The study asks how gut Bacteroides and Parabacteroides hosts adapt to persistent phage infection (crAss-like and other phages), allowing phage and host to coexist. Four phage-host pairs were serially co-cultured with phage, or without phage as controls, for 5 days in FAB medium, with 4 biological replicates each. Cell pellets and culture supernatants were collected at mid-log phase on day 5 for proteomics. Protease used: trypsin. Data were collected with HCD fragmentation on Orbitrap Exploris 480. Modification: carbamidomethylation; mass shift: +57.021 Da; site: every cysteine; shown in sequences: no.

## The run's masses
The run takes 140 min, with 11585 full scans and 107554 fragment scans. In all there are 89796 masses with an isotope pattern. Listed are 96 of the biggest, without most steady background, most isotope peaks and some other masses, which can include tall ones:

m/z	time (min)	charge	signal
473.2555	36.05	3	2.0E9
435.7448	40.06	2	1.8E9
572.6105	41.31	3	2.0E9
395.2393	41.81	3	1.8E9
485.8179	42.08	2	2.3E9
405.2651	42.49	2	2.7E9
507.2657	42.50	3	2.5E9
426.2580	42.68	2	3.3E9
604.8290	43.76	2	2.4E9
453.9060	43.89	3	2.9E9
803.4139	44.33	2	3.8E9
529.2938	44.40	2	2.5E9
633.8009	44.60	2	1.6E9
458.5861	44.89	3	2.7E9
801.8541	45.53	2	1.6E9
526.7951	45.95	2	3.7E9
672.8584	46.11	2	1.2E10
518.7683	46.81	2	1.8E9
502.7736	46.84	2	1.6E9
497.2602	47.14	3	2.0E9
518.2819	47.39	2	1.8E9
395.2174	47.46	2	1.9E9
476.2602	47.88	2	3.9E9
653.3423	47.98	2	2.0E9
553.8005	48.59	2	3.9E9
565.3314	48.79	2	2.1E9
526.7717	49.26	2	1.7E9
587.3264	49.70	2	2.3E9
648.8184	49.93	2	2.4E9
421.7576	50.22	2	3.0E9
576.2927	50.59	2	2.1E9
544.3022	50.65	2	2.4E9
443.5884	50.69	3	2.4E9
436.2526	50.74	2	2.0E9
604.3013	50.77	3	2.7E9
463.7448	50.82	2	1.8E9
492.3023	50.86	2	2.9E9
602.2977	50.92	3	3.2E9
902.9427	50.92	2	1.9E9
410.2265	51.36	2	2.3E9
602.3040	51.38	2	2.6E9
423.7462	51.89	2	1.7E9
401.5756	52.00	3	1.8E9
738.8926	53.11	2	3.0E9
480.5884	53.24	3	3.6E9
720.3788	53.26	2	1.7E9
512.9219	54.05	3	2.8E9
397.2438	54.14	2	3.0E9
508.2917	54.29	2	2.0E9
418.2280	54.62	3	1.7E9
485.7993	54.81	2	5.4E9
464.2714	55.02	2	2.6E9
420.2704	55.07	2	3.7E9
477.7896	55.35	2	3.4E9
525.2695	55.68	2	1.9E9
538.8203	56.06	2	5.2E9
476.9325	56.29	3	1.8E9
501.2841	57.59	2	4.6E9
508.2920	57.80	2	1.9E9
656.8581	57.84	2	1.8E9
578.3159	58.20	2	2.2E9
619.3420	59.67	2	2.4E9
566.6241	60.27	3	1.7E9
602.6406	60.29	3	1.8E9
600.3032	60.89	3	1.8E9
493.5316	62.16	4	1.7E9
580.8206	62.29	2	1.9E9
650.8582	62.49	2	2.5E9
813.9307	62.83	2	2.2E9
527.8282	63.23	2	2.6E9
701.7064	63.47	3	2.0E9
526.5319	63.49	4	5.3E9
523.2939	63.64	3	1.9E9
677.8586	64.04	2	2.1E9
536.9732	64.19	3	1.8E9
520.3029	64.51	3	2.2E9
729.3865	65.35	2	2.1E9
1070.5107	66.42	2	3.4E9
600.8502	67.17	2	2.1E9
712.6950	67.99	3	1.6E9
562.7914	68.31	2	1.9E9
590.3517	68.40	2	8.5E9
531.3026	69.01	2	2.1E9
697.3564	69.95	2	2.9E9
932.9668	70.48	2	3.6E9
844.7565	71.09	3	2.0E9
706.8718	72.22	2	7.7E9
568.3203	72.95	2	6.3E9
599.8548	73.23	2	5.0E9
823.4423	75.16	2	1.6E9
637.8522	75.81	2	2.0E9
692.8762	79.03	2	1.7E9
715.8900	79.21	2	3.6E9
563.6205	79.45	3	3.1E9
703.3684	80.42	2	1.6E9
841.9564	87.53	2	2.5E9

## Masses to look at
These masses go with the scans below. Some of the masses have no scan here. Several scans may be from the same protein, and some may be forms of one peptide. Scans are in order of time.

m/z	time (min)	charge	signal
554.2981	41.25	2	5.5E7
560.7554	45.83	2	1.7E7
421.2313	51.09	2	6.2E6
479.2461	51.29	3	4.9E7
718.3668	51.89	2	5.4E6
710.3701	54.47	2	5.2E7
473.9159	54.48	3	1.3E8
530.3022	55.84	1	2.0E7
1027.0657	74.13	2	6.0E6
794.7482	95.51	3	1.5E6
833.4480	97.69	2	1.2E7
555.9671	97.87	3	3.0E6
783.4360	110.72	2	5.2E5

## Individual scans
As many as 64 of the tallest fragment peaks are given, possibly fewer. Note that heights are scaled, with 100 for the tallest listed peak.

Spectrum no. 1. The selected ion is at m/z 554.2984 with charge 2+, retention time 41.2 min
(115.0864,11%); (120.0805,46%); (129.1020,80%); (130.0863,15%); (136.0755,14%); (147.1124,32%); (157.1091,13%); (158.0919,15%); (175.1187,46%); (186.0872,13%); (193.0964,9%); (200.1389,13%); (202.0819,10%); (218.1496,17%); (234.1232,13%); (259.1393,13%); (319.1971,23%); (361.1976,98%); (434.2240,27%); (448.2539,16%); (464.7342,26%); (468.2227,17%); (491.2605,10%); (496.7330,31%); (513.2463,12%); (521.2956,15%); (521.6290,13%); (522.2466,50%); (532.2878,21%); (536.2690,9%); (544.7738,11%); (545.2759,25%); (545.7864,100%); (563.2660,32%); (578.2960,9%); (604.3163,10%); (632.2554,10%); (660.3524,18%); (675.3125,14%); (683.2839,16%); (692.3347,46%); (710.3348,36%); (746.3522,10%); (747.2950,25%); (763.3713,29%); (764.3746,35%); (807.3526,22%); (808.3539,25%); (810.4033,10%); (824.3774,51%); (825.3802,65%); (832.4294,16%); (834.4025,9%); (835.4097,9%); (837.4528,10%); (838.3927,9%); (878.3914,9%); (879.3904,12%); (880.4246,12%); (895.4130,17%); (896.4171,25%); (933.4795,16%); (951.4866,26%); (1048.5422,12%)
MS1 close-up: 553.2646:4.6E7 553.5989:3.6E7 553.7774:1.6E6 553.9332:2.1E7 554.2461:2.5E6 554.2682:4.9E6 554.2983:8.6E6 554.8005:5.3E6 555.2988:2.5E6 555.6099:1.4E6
Sequence: RNFIETATR
Conf.: almost certain
From: Carbamoyl-phosphate synthase (Glutamine-hydrolyzing) large subunit (carB, A0AAQ0LNT8, Bacteroides intestinalis)
Identified fragments:
175.12: y1
448.25: y4
837.45: y7
951.49: y8
660.35: b5
832.43: b7
933.48: b8
157.11: y1-H2O
158.09: y1-NH3
259.14: y2-NH3
545.79: p-NH3++
120.08: F immonium
Probable second peptide in the scan: AKGYASNAANFEDTAK [z=3] - y1 147.11, b2 200.14, y2 218.15, y3 319.20, y4 434.22, b5 491.26, y5 563.27, b6 578.30, b7 692.33, y6 710.33, b8 763.37, y7 824.38, y8 895.41

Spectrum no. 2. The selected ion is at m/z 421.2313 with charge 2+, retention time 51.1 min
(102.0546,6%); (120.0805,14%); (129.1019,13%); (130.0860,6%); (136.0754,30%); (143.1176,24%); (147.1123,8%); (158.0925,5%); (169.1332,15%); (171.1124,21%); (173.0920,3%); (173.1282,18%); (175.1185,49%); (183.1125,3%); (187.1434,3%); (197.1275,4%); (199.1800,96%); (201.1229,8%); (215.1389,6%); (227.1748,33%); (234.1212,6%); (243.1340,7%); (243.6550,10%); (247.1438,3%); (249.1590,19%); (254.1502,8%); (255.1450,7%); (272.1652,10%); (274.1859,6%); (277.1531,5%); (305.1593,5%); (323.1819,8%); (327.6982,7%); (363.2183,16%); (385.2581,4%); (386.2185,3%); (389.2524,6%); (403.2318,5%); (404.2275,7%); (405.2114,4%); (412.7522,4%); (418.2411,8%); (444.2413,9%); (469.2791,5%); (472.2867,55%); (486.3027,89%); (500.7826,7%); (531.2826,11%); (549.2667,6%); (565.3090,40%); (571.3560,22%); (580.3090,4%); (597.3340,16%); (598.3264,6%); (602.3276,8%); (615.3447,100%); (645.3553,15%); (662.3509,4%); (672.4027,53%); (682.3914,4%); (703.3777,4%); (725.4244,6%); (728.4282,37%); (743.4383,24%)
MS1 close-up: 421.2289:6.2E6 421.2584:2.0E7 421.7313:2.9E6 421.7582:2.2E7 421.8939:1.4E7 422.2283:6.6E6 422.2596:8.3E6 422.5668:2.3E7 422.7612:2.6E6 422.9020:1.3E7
Sequence: unknown
Seems to contain ions of: VATVSLPR [z=2] - b2 171.11, y1 175.12, y3 385.26, y4 472.29, y5 571.36, y6 672.40, y7 743.44

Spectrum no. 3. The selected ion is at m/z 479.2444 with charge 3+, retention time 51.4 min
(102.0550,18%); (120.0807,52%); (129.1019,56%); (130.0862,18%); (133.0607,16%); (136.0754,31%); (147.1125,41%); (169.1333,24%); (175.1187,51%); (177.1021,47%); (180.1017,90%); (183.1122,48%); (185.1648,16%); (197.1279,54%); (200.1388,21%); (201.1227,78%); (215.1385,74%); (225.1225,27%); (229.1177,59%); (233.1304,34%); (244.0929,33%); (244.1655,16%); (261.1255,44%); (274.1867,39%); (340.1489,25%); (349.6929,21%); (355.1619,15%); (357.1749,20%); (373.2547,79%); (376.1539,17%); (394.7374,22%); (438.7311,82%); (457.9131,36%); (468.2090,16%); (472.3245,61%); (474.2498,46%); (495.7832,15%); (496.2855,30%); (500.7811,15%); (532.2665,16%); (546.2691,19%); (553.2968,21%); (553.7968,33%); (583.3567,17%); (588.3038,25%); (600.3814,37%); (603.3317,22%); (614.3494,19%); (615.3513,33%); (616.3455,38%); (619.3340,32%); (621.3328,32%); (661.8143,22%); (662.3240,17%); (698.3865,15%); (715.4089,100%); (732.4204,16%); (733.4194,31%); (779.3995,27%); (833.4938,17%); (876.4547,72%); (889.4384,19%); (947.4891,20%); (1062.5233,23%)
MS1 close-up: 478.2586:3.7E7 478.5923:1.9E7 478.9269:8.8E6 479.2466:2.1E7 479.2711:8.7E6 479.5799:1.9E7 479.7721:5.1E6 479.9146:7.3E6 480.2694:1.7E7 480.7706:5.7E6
Sequence: IM(ox)LDAPYTRPDK
Conf.: almost certain
From: Carbamoyl-phosphate synthase (Glutamine-hydrolyzing) large subunit (carB, A0AAQ0LNT8, Bacteroides intestinalis)
Identified fragments:
147.11: y1
180.10: y3++
616.35: y5
779.40: y6
876.45: y7
438.73: y7++
947.49: y8
474.25: y8++
1062.52: y9
588.30: y10++
661.81: y11++
261.13: b2
129.10: y1-H2O
130.09: y1-NH3
197.13: b2-CH4SO
233.13: a2
457.91: p-CH4SO+++
376.15: internal-M(ox)LD
136.08: Y immonium
Probable second peptide in the scan: ELDQVVVR [z=2] - y1 175.12, y2 274.19, y3 373.25, y4 472.32, y5 600.38, y6 715.41

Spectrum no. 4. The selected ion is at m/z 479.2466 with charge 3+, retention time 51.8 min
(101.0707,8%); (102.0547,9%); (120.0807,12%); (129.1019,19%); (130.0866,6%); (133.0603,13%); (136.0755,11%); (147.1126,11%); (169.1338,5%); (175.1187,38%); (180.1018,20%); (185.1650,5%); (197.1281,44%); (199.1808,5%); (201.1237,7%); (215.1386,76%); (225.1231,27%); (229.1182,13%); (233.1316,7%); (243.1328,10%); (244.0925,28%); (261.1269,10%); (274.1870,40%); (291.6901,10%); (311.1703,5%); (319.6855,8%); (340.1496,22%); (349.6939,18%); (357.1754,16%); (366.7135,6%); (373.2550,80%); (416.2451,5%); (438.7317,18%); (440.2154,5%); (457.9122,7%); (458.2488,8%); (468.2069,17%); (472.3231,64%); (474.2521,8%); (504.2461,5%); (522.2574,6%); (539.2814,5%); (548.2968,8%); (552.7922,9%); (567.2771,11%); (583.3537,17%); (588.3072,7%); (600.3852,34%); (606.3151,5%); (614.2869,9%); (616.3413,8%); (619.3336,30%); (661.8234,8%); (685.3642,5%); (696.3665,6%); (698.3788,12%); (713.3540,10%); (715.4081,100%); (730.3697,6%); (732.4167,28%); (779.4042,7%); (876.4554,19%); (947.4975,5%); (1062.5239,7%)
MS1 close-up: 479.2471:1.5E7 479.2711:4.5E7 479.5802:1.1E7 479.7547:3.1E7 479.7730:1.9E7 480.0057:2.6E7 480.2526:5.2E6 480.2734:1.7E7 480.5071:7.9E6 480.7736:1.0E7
The same precursor as scan 3 and at about the same time. Shared peaks include scan 3's y6, y7, y7++, y8, y8++, y9, y10++ and y11++.
Sequence: IM(ox)LDAPYTRPDK
Conf.: highly likely
From: Carbamoyl-phosphate synthase (Glutamine-hydrolyzing) large subunit (carB, A0AAQ0LNT8, Bacteroides intestinalis)
Identified fragments:
147.11: y1
180.10: y3++
616.34: y5
779.40: y6
876.46: y7
438.73: y7++
947.50: y8
474.25: y8++
1062.52: y9
588.31: y10++
661.82: y11++
261.13: b2
129.10: y1-H2O
130.09: y1-NH3
197.13: b2-CH4SO
233.13: a2
457.91: p-CH4SO+++
136.08: Y immonium
458.25: p-CH4SO+++ isotope
Probable second peptide in the scan: ELDQVVVR [z=2] - y1 175.12, b2 243.13, y2 274.19, y3 373.26, y4 472.32, y5 600.39, y6 715.41

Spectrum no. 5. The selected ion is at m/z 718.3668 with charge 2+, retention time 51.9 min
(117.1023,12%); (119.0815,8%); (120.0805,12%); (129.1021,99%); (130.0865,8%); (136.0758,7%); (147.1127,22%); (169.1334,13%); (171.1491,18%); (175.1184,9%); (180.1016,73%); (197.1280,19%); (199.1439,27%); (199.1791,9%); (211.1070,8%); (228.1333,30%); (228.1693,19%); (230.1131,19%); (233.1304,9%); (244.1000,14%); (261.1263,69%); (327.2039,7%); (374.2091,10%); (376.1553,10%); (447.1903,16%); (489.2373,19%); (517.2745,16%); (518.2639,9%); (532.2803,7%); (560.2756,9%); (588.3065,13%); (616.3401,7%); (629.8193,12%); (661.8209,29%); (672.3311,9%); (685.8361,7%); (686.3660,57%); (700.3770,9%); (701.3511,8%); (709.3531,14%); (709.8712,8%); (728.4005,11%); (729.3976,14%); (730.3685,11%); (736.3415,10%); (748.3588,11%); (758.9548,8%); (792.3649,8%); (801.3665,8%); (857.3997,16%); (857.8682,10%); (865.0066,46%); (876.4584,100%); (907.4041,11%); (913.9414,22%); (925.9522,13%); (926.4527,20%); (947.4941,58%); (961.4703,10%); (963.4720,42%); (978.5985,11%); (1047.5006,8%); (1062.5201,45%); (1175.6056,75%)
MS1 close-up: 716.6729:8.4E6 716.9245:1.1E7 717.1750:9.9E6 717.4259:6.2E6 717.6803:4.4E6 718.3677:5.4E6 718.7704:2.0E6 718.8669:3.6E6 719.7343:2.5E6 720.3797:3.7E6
Same neutral mass as scan 4, at another charge and at about the same time. The peaks in common include scan 4's b2, y1, y5, y7, y8, y9, y10++ and y11++.
Sequence: IM(ox)LDAPYTRPDK
Conf.: almost certain
From: Carbamoyl-phosphate synthase (Glutamine-hydrolyzing) large subunit (carB, A0AAQ0LNT8, Bacteroides intestinalis)
Identified fragments:
147.11: y1
616.34: y5
876.46: y7
947.49: y8
1062.52: y9
1175.61: y10
588.31: y10++
661.82: y11++
261.13: b2
374.21: b3
489.24: b4
560.28: b5
129.10: y1-H2O
130.09: y1-NH3
197.13: b2-CH4SO
233.13: a2
532.28: a5
686.37: p-CH4SO++
709.35: p-H2O++
376.16: internal-M(ox)LD
447.19: internal-M(ox)LDA
136.08: Y immonium

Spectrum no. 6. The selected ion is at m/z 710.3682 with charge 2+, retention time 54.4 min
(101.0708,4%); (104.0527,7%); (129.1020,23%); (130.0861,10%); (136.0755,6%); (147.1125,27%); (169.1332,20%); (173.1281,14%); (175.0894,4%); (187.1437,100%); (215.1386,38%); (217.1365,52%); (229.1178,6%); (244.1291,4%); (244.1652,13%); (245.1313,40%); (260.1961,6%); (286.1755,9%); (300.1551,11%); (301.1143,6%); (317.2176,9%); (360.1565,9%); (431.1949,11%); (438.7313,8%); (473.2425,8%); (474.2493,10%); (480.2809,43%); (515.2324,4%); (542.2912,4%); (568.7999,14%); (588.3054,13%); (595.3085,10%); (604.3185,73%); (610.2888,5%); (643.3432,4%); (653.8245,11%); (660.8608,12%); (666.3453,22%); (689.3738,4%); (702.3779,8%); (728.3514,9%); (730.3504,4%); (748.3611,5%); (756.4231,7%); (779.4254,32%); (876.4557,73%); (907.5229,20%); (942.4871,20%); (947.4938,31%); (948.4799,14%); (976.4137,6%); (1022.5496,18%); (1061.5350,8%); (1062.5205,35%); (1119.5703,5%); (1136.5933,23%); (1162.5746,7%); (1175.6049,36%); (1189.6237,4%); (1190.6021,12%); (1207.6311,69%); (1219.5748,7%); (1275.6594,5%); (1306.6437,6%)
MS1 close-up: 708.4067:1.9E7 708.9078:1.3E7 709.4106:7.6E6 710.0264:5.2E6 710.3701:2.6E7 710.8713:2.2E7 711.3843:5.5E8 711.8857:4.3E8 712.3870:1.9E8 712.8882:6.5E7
Compared with scan 3, the neutral mass is about 15.99 Da lighter. Recurring here: scan 3's y1, y7, y7++, y8, y8++, y9 and y10++. Moved by the same mass, divided by the ion's charge: scan 3's b2 to 245.13, y11++ to 653.82.
Sequence: IMLDAPYTRPDK
Conf.: almost certain
From: Carbamoyl-phosphate synthase (Glutamine-hydrolyzing) large subunit (carB, A0AAQ0LNT8, Bacteroides intestinalis)
Identified fragments:
147.11: y1
876.46: y7
438.73: y7++
947.49: y8
474.25: y8++
1062.52: y9
1175.60: y10
588.31: y10++
1306.64: y11
653.82: y11++
245.13: b2
473.24: b4
1061.54: b9
129.10: y1-H2O
130.09: y1-NH3
244.13: y2-H2O
217.14: a2
300.16: internal-LDA
360.16: internal-MLD
431.19: internal-MLDA
730.35: internal-PYTRPD
104.05: M immonium
136.08: Y immonium

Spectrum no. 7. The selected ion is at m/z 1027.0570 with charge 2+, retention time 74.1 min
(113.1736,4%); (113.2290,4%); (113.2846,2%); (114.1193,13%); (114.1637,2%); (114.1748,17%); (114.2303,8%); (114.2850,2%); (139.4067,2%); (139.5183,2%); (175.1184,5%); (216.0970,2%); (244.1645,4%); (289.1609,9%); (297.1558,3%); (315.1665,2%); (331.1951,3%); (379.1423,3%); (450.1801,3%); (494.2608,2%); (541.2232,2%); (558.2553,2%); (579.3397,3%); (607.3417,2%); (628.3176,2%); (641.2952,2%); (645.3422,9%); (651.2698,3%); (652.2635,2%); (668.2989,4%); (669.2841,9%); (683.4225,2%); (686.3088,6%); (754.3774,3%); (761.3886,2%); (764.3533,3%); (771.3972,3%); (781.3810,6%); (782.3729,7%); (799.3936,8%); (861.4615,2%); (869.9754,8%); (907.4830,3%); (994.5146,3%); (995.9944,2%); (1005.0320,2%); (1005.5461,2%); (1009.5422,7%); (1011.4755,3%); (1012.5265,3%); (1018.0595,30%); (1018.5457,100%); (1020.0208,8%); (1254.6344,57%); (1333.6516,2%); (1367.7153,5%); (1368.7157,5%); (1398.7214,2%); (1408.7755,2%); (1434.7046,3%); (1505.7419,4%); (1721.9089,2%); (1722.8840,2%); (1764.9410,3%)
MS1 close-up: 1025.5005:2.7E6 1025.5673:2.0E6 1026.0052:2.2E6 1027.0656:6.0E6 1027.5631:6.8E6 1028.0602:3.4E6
Sequence: QSVPILGTSPISIDRAENR
Conf.: about even
Not ruled out: QSVPILGTSPLSIDRAENR (about even)
From: Carbamoyl-phosphate synthase (Glutamine-hydrolyzing) large subunit (carB, A0AAQ0LNT8, Bacteroides intestinalis)
Identified fragments (best match):
175.12: y1
289.16: y2
645.34: y5
869.98: y16++
216.10: b2
315.17: b3
1408.78: b14
1764.94: b17
628.32: y5-NH3
1721.91: y16-NH3
861.46: y16-NH3++
297.16: b3-H2O
1018.06: p-H2O++
1018.55: p-NH3++

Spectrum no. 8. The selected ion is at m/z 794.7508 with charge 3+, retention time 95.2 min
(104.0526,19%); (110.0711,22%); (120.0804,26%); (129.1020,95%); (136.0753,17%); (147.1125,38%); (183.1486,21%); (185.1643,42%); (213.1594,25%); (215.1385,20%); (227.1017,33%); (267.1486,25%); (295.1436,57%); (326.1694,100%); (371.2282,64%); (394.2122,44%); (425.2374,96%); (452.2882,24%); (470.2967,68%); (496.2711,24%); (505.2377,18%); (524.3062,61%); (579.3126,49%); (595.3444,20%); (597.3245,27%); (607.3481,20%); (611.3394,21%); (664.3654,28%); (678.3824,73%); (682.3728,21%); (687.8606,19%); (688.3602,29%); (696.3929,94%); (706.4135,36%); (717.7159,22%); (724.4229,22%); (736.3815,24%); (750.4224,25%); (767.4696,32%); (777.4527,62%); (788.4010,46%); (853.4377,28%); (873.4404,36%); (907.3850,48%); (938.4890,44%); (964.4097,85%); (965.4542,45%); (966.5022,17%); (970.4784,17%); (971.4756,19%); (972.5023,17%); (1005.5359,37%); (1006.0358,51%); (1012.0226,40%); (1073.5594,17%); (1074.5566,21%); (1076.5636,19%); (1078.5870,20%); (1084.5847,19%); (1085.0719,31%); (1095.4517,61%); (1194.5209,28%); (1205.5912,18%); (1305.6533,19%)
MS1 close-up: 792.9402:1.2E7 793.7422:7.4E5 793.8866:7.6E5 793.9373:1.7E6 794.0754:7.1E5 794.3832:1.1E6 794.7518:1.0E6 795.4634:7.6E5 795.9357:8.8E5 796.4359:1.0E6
Sequence: MAAEVSKEYPVVISQFLQNTK
Conf.: highly likely
From: Carbamoyl-phosphate synthase (Glutamine-hydrolyzing) large subunit (carB, A0AAQ0LNT8, Bacteroides intestinalis)
Identified fragments:
147.11: y1
750.42: y6
1078.59: y9
505.24: b9++
1205.59: b11
129.10: y1-H2O
678.38: y12-H2O++
938.49: b17-NH3++
104.05: M immonium
120.08: F immonium
136.08: Y immonium
Probable second peptide in the scan: FFVVMGPGFGGDDSR [z=2] - b2 295.14, b3 394.21, y10 964.41, y11 1095.45, y12 1194.52

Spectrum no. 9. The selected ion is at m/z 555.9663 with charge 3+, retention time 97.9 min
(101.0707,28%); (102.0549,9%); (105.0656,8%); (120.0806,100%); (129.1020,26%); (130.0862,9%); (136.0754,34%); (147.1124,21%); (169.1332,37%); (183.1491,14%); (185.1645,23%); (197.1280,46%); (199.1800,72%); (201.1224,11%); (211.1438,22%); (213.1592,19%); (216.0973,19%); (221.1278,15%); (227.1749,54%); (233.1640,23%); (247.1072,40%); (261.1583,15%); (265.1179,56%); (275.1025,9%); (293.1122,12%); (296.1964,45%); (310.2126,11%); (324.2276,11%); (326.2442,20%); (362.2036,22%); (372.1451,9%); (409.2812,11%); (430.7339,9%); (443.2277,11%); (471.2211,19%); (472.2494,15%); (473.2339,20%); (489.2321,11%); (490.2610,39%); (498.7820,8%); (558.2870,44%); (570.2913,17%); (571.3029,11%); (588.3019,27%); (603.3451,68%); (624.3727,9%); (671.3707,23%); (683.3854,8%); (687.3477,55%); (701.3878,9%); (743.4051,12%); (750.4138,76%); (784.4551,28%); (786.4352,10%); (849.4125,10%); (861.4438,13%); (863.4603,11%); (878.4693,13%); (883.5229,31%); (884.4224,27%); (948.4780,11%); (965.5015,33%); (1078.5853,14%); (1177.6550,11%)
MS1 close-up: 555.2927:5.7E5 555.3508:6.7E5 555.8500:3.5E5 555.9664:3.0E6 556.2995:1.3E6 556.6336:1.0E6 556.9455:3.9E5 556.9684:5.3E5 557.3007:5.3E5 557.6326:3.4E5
Relative to scan 8, this peptide measures about 716.35 Da lighter. Shared peaks include scan 8's y1, y6 and y9. Moved by the same mass: that scan's b11 to 489.23 (b4 here).
Sequence: EYPVVISQFLQNTK
Conf.: almost certain
From: Carbamoyl-phosphate synthase (Glutamine-hydrolyzing) large subunit (carB, A0AAQ0LNT8, Bacteroides intestinalis)
Identified fragments:
147.11: y1
362.20: y3
490.26: y4
603.35: y5
750.41: y6
878.47: y7
965.50: y8
1078.59: y9
1177.66: y10
293.11: b2
489.23: b4
588.30: b5
701.39: b6
129.10: y1-H2O
130.09: y1-NH3
472.25: y4-H2O
473.23: y4-NH3
861.44: y7-NH3
430.73: y7-H2O++
948.48: y8-NH3
275.10: b2-H2O
471.22: b4-H2O
570.29: b5-H2O
102.05: a1
265.12: a2
169.13: internal-PV-CO
185.16: internal-VI-CO
197.13: internal-PV
201.12: internal-IS
213.16: internal-VI
216.10: internal-SQ
233.16: internal-FL-CO
261.16: internal-FL
296.20: internal-PVV
409.28: internal-PVVI
624.37: internal-PVVISQ
101.07: Q immonium
120.08: F immonium
136.08: Y immonium
Probable second peptide in the scan: LLVILPEANK [z=2] - b2 227.17, b3 326.24, y5 558.29, y6 671.37, y7 784.46, y8 883.52

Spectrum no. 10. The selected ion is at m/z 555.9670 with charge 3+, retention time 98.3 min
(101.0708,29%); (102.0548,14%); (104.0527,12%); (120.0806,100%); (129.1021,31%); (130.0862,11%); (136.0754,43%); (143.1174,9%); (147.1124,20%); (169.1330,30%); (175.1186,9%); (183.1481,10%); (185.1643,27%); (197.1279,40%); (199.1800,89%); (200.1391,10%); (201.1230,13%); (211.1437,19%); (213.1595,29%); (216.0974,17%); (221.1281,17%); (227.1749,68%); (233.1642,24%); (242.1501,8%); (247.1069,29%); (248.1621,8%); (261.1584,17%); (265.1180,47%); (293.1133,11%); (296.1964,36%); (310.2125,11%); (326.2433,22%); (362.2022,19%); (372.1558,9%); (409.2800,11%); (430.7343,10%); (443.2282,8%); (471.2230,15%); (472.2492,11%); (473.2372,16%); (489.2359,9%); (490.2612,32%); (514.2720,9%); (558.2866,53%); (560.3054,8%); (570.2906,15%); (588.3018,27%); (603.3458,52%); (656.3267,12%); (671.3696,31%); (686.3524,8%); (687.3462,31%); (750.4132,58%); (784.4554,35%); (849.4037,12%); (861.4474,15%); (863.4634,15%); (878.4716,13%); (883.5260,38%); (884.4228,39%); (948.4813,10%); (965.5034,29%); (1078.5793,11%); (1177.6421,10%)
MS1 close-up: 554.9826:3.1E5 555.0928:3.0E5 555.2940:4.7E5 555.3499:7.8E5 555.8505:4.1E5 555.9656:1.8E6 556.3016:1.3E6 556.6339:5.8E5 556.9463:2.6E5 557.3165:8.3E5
Same precursor as scan 9 and at about the same time. Recurring here: that scan's y1, y3, y4, y5, y6, y7, y8 and y9.
Sequence: EYPVVISQFLQNTK
Conf.: almost certain
From: Carbamoyl-phosphate synthase (Glutamine-hydrolyzing) large subunit (carB, A0AAQ0LNT8, Bacteroides intestinalis)
Identified fragments:
147.11: y1
248.16: y2
362.20: y3
490.26: y4
603.35: y5
750.41: y6
878.47: y7
965.50: y8
1078.58: y9
293.11: b2
489.24: b4
588.30: b5
129.10: y1-H2O
130.09: y1-NH3
472.25: y4-H2O
473.24: y4-NH3
861.45: y7-NH3
430.73: y7-H2O++
948.48: y8-NH3
372.16: b3-H2O
471.22: b4-H2O
570.29: b5-H2O
102.05: a1
265.12: a2
560.31: a5
169.13: internal-PV-CO
185.16: internal-VI-CO
197.13: internal-PV
201.12: internal-IS
213.16: internal-VI
216.10: internal-SQ
233.16: internal-FL-CO
242.15: internal-LQ
261.16: internal-FL
296.20: internal-PVV
409.28: internal-PVVI
101.07: Q immonium
120.08: F immonium
136.08: Y immonium
Probable second peptide in the scan: LLVILPEANK [z=2] - b2 227.17, b3 326.24, y5 558.29, y6 671.37, y7 784.46, y8 883.53

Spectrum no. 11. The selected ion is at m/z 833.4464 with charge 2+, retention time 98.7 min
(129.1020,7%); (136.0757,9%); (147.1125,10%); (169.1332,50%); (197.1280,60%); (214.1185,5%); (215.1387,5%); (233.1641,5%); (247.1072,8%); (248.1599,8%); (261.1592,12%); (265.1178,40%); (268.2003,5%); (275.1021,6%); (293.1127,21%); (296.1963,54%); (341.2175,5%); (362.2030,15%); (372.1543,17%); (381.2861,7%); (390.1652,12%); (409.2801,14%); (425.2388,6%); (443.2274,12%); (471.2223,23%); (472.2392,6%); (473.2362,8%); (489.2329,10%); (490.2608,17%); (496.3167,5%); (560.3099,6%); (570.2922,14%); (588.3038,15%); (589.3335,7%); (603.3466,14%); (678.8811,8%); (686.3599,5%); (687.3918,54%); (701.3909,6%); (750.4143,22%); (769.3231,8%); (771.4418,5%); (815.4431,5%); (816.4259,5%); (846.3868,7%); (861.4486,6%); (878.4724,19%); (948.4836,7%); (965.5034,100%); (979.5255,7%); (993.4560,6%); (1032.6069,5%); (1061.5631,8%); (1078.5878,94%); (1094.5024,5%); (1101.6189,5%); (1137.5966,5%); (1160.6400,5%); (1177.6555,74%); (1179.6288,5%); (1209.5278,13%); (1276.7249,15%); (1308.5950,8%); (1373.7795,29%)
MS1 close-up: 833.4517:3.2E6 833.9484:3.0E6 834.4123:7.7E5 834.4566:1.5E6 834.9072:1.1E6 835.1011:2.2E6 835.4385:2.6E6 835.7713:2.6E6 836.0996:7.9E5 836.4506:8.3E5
Same neutral mass as scan 10, at another charge and at about the same time. Recurring here: that scan's y2, y3, y4, y5, y6, y7, y8 and y9.
Sequence: EYPVVISQFLQNTK
Conf.: almost certain
From: Carbamoyl-phosphate synthase (Glutamine-hydrolyzing) large subunit (carB, A0AAQ0LNT8, Bacteroides intestinalis)
Identified fragments:
147.11: y1
248.16: y2
362.20: y3
490.26: y4
603.35: y5
750.41: y6
878.47: y7
965.50: y8
1078.59: y9
1177.66: y10
589.33: y10++
1276.72: y11
1373.78: y12
687.39: y12++
293.11: b2
390.17: b3
489.23: b4
588.30: b5
701.39: b6
129.10: y1-H2O
473.24: y4-NH3
861.45: y7-NH3
948.48: y8-NH3
1061.56: y9-NH3
1160.64: y10-NH3
678.88: y12-NH3++
275.10: b2-H2O
372.15: b3-H2O
471.22: b4-H2O
570.29: b5-H2O
265.12: a2
560.31: a5
169.13: internal-PV-CO
197.13: internal-PV
296.20: internal-PVV
409.28: internal-PVVI
136.08: Y immonium
Probable second peptide in the scan: LFVVDTFCGANPATR [z=2] - b2 261.16, y7 686.36, y8 846.39, y9 993.46, y10 1094.50, y11 1209.53, y12 1308.60

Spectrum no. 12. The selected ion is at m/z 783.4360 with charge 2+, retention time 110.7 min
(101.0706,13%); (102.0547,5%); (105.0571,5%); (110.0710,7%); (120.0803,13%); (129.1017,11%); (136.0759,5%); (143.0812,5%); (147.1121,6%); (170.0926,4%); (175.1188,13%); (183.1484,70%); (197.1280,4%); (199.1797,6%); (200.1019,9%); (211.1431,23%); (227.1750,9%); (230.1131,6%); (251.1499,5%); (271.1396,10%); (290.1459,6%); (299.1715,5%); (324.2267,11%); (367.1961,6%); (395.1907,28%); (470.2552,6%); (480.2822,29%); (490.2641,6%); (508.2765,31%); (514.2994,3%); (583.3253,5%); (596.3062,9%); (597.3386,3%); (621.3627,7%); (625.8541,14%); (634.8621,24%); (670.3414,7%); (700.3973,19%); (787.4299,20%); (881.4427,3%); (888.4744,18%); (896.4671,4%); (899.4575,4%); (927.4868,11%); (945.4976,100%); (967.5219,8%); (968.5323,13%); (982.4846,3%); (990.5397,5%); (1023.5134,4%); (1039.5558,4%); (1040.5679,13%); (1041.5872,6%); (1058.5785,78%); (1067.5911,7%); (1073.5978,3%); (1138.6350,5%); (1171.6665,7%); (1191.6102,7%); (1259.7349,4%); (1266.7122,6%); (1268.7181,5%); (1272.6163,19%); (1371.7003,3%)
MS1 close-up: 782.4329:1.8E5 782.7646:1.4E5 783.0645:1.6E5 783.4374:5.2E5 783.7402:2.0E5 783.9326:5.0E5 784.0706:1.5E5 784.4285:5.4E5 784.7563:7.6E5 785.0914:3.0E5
Sequence: (pyro)-QSVPILGTSPISIDR
Conf.: about even
Not ruled out: (pyro)-QSVPILGTSPLSIDR (about even)
From: Carbamoyl-phosphate synthase (Glutamine-hydrolyzing) large subunit (carB, A0AAQ0LNT8, Bacteroides intestinalis)
Identified fragments (best match):
175.12: y1
290.15: y2
490.26: y4
700.40: y6
787.43: y7
888.47: y8
945.50: y9
1058.58: y10
1171.67: y11
1268.72: y12
634.86: y12++
395.19: b4
508.28: b5
621.36: b6
927.49: y9-H2O
1040.57: y10-H2O
625.85: y12-H2O++
367.20: a4
480.28: a5
183.15: internal-PI-CO
197.13: internal-VP
199.18: internal-IL-CO
211.14: internal-PI
227.18: internal-IL
324.23: internal-PIL
101.07: Q immonium

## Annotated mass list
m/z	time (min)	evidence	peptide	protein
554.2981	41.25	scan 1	RNFIETATR	carB
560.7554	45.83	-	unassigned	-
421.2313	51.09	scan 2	unassigned	-
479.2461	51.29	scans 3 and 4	IM(ox)LDAPYTRPDK	carB
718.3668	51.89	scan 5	IM(ox)LDAPYTRPDK	carB
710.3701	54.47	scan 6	IMLDAPYTRPDK	carB
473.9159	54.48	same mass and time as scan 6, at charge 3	IMLDAPYTRPDK	carB
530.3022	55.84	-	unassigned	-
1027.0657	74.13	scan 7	QSVPILGTSPISIDRAENR (I or L uncertain)	carB
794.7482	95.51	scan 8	MAAEVSKEYPVVISQFLQNTK	carB
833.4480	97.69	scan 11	EYPVVISQFLQNTK	carB
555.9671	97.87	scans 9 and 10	EYPVVISQFLQNTK	carB
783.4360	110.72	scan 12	(pyro)-QSVPILGTSPISIDR (I or L uncertain)	carB

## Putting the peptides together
- Scans 1, 3, 4, 5, 6, 7, 8, 9, 10, 11 and 12: 6 peptides of Carbamoyl-phosphate synthase (Glutamine-hydrolyzing) large subunit (carB, A0AAQ0LNT8, Bacteroides intestinalis). These scans cover residues 654-672, 737-757 and 856-876 of its 1072 residues.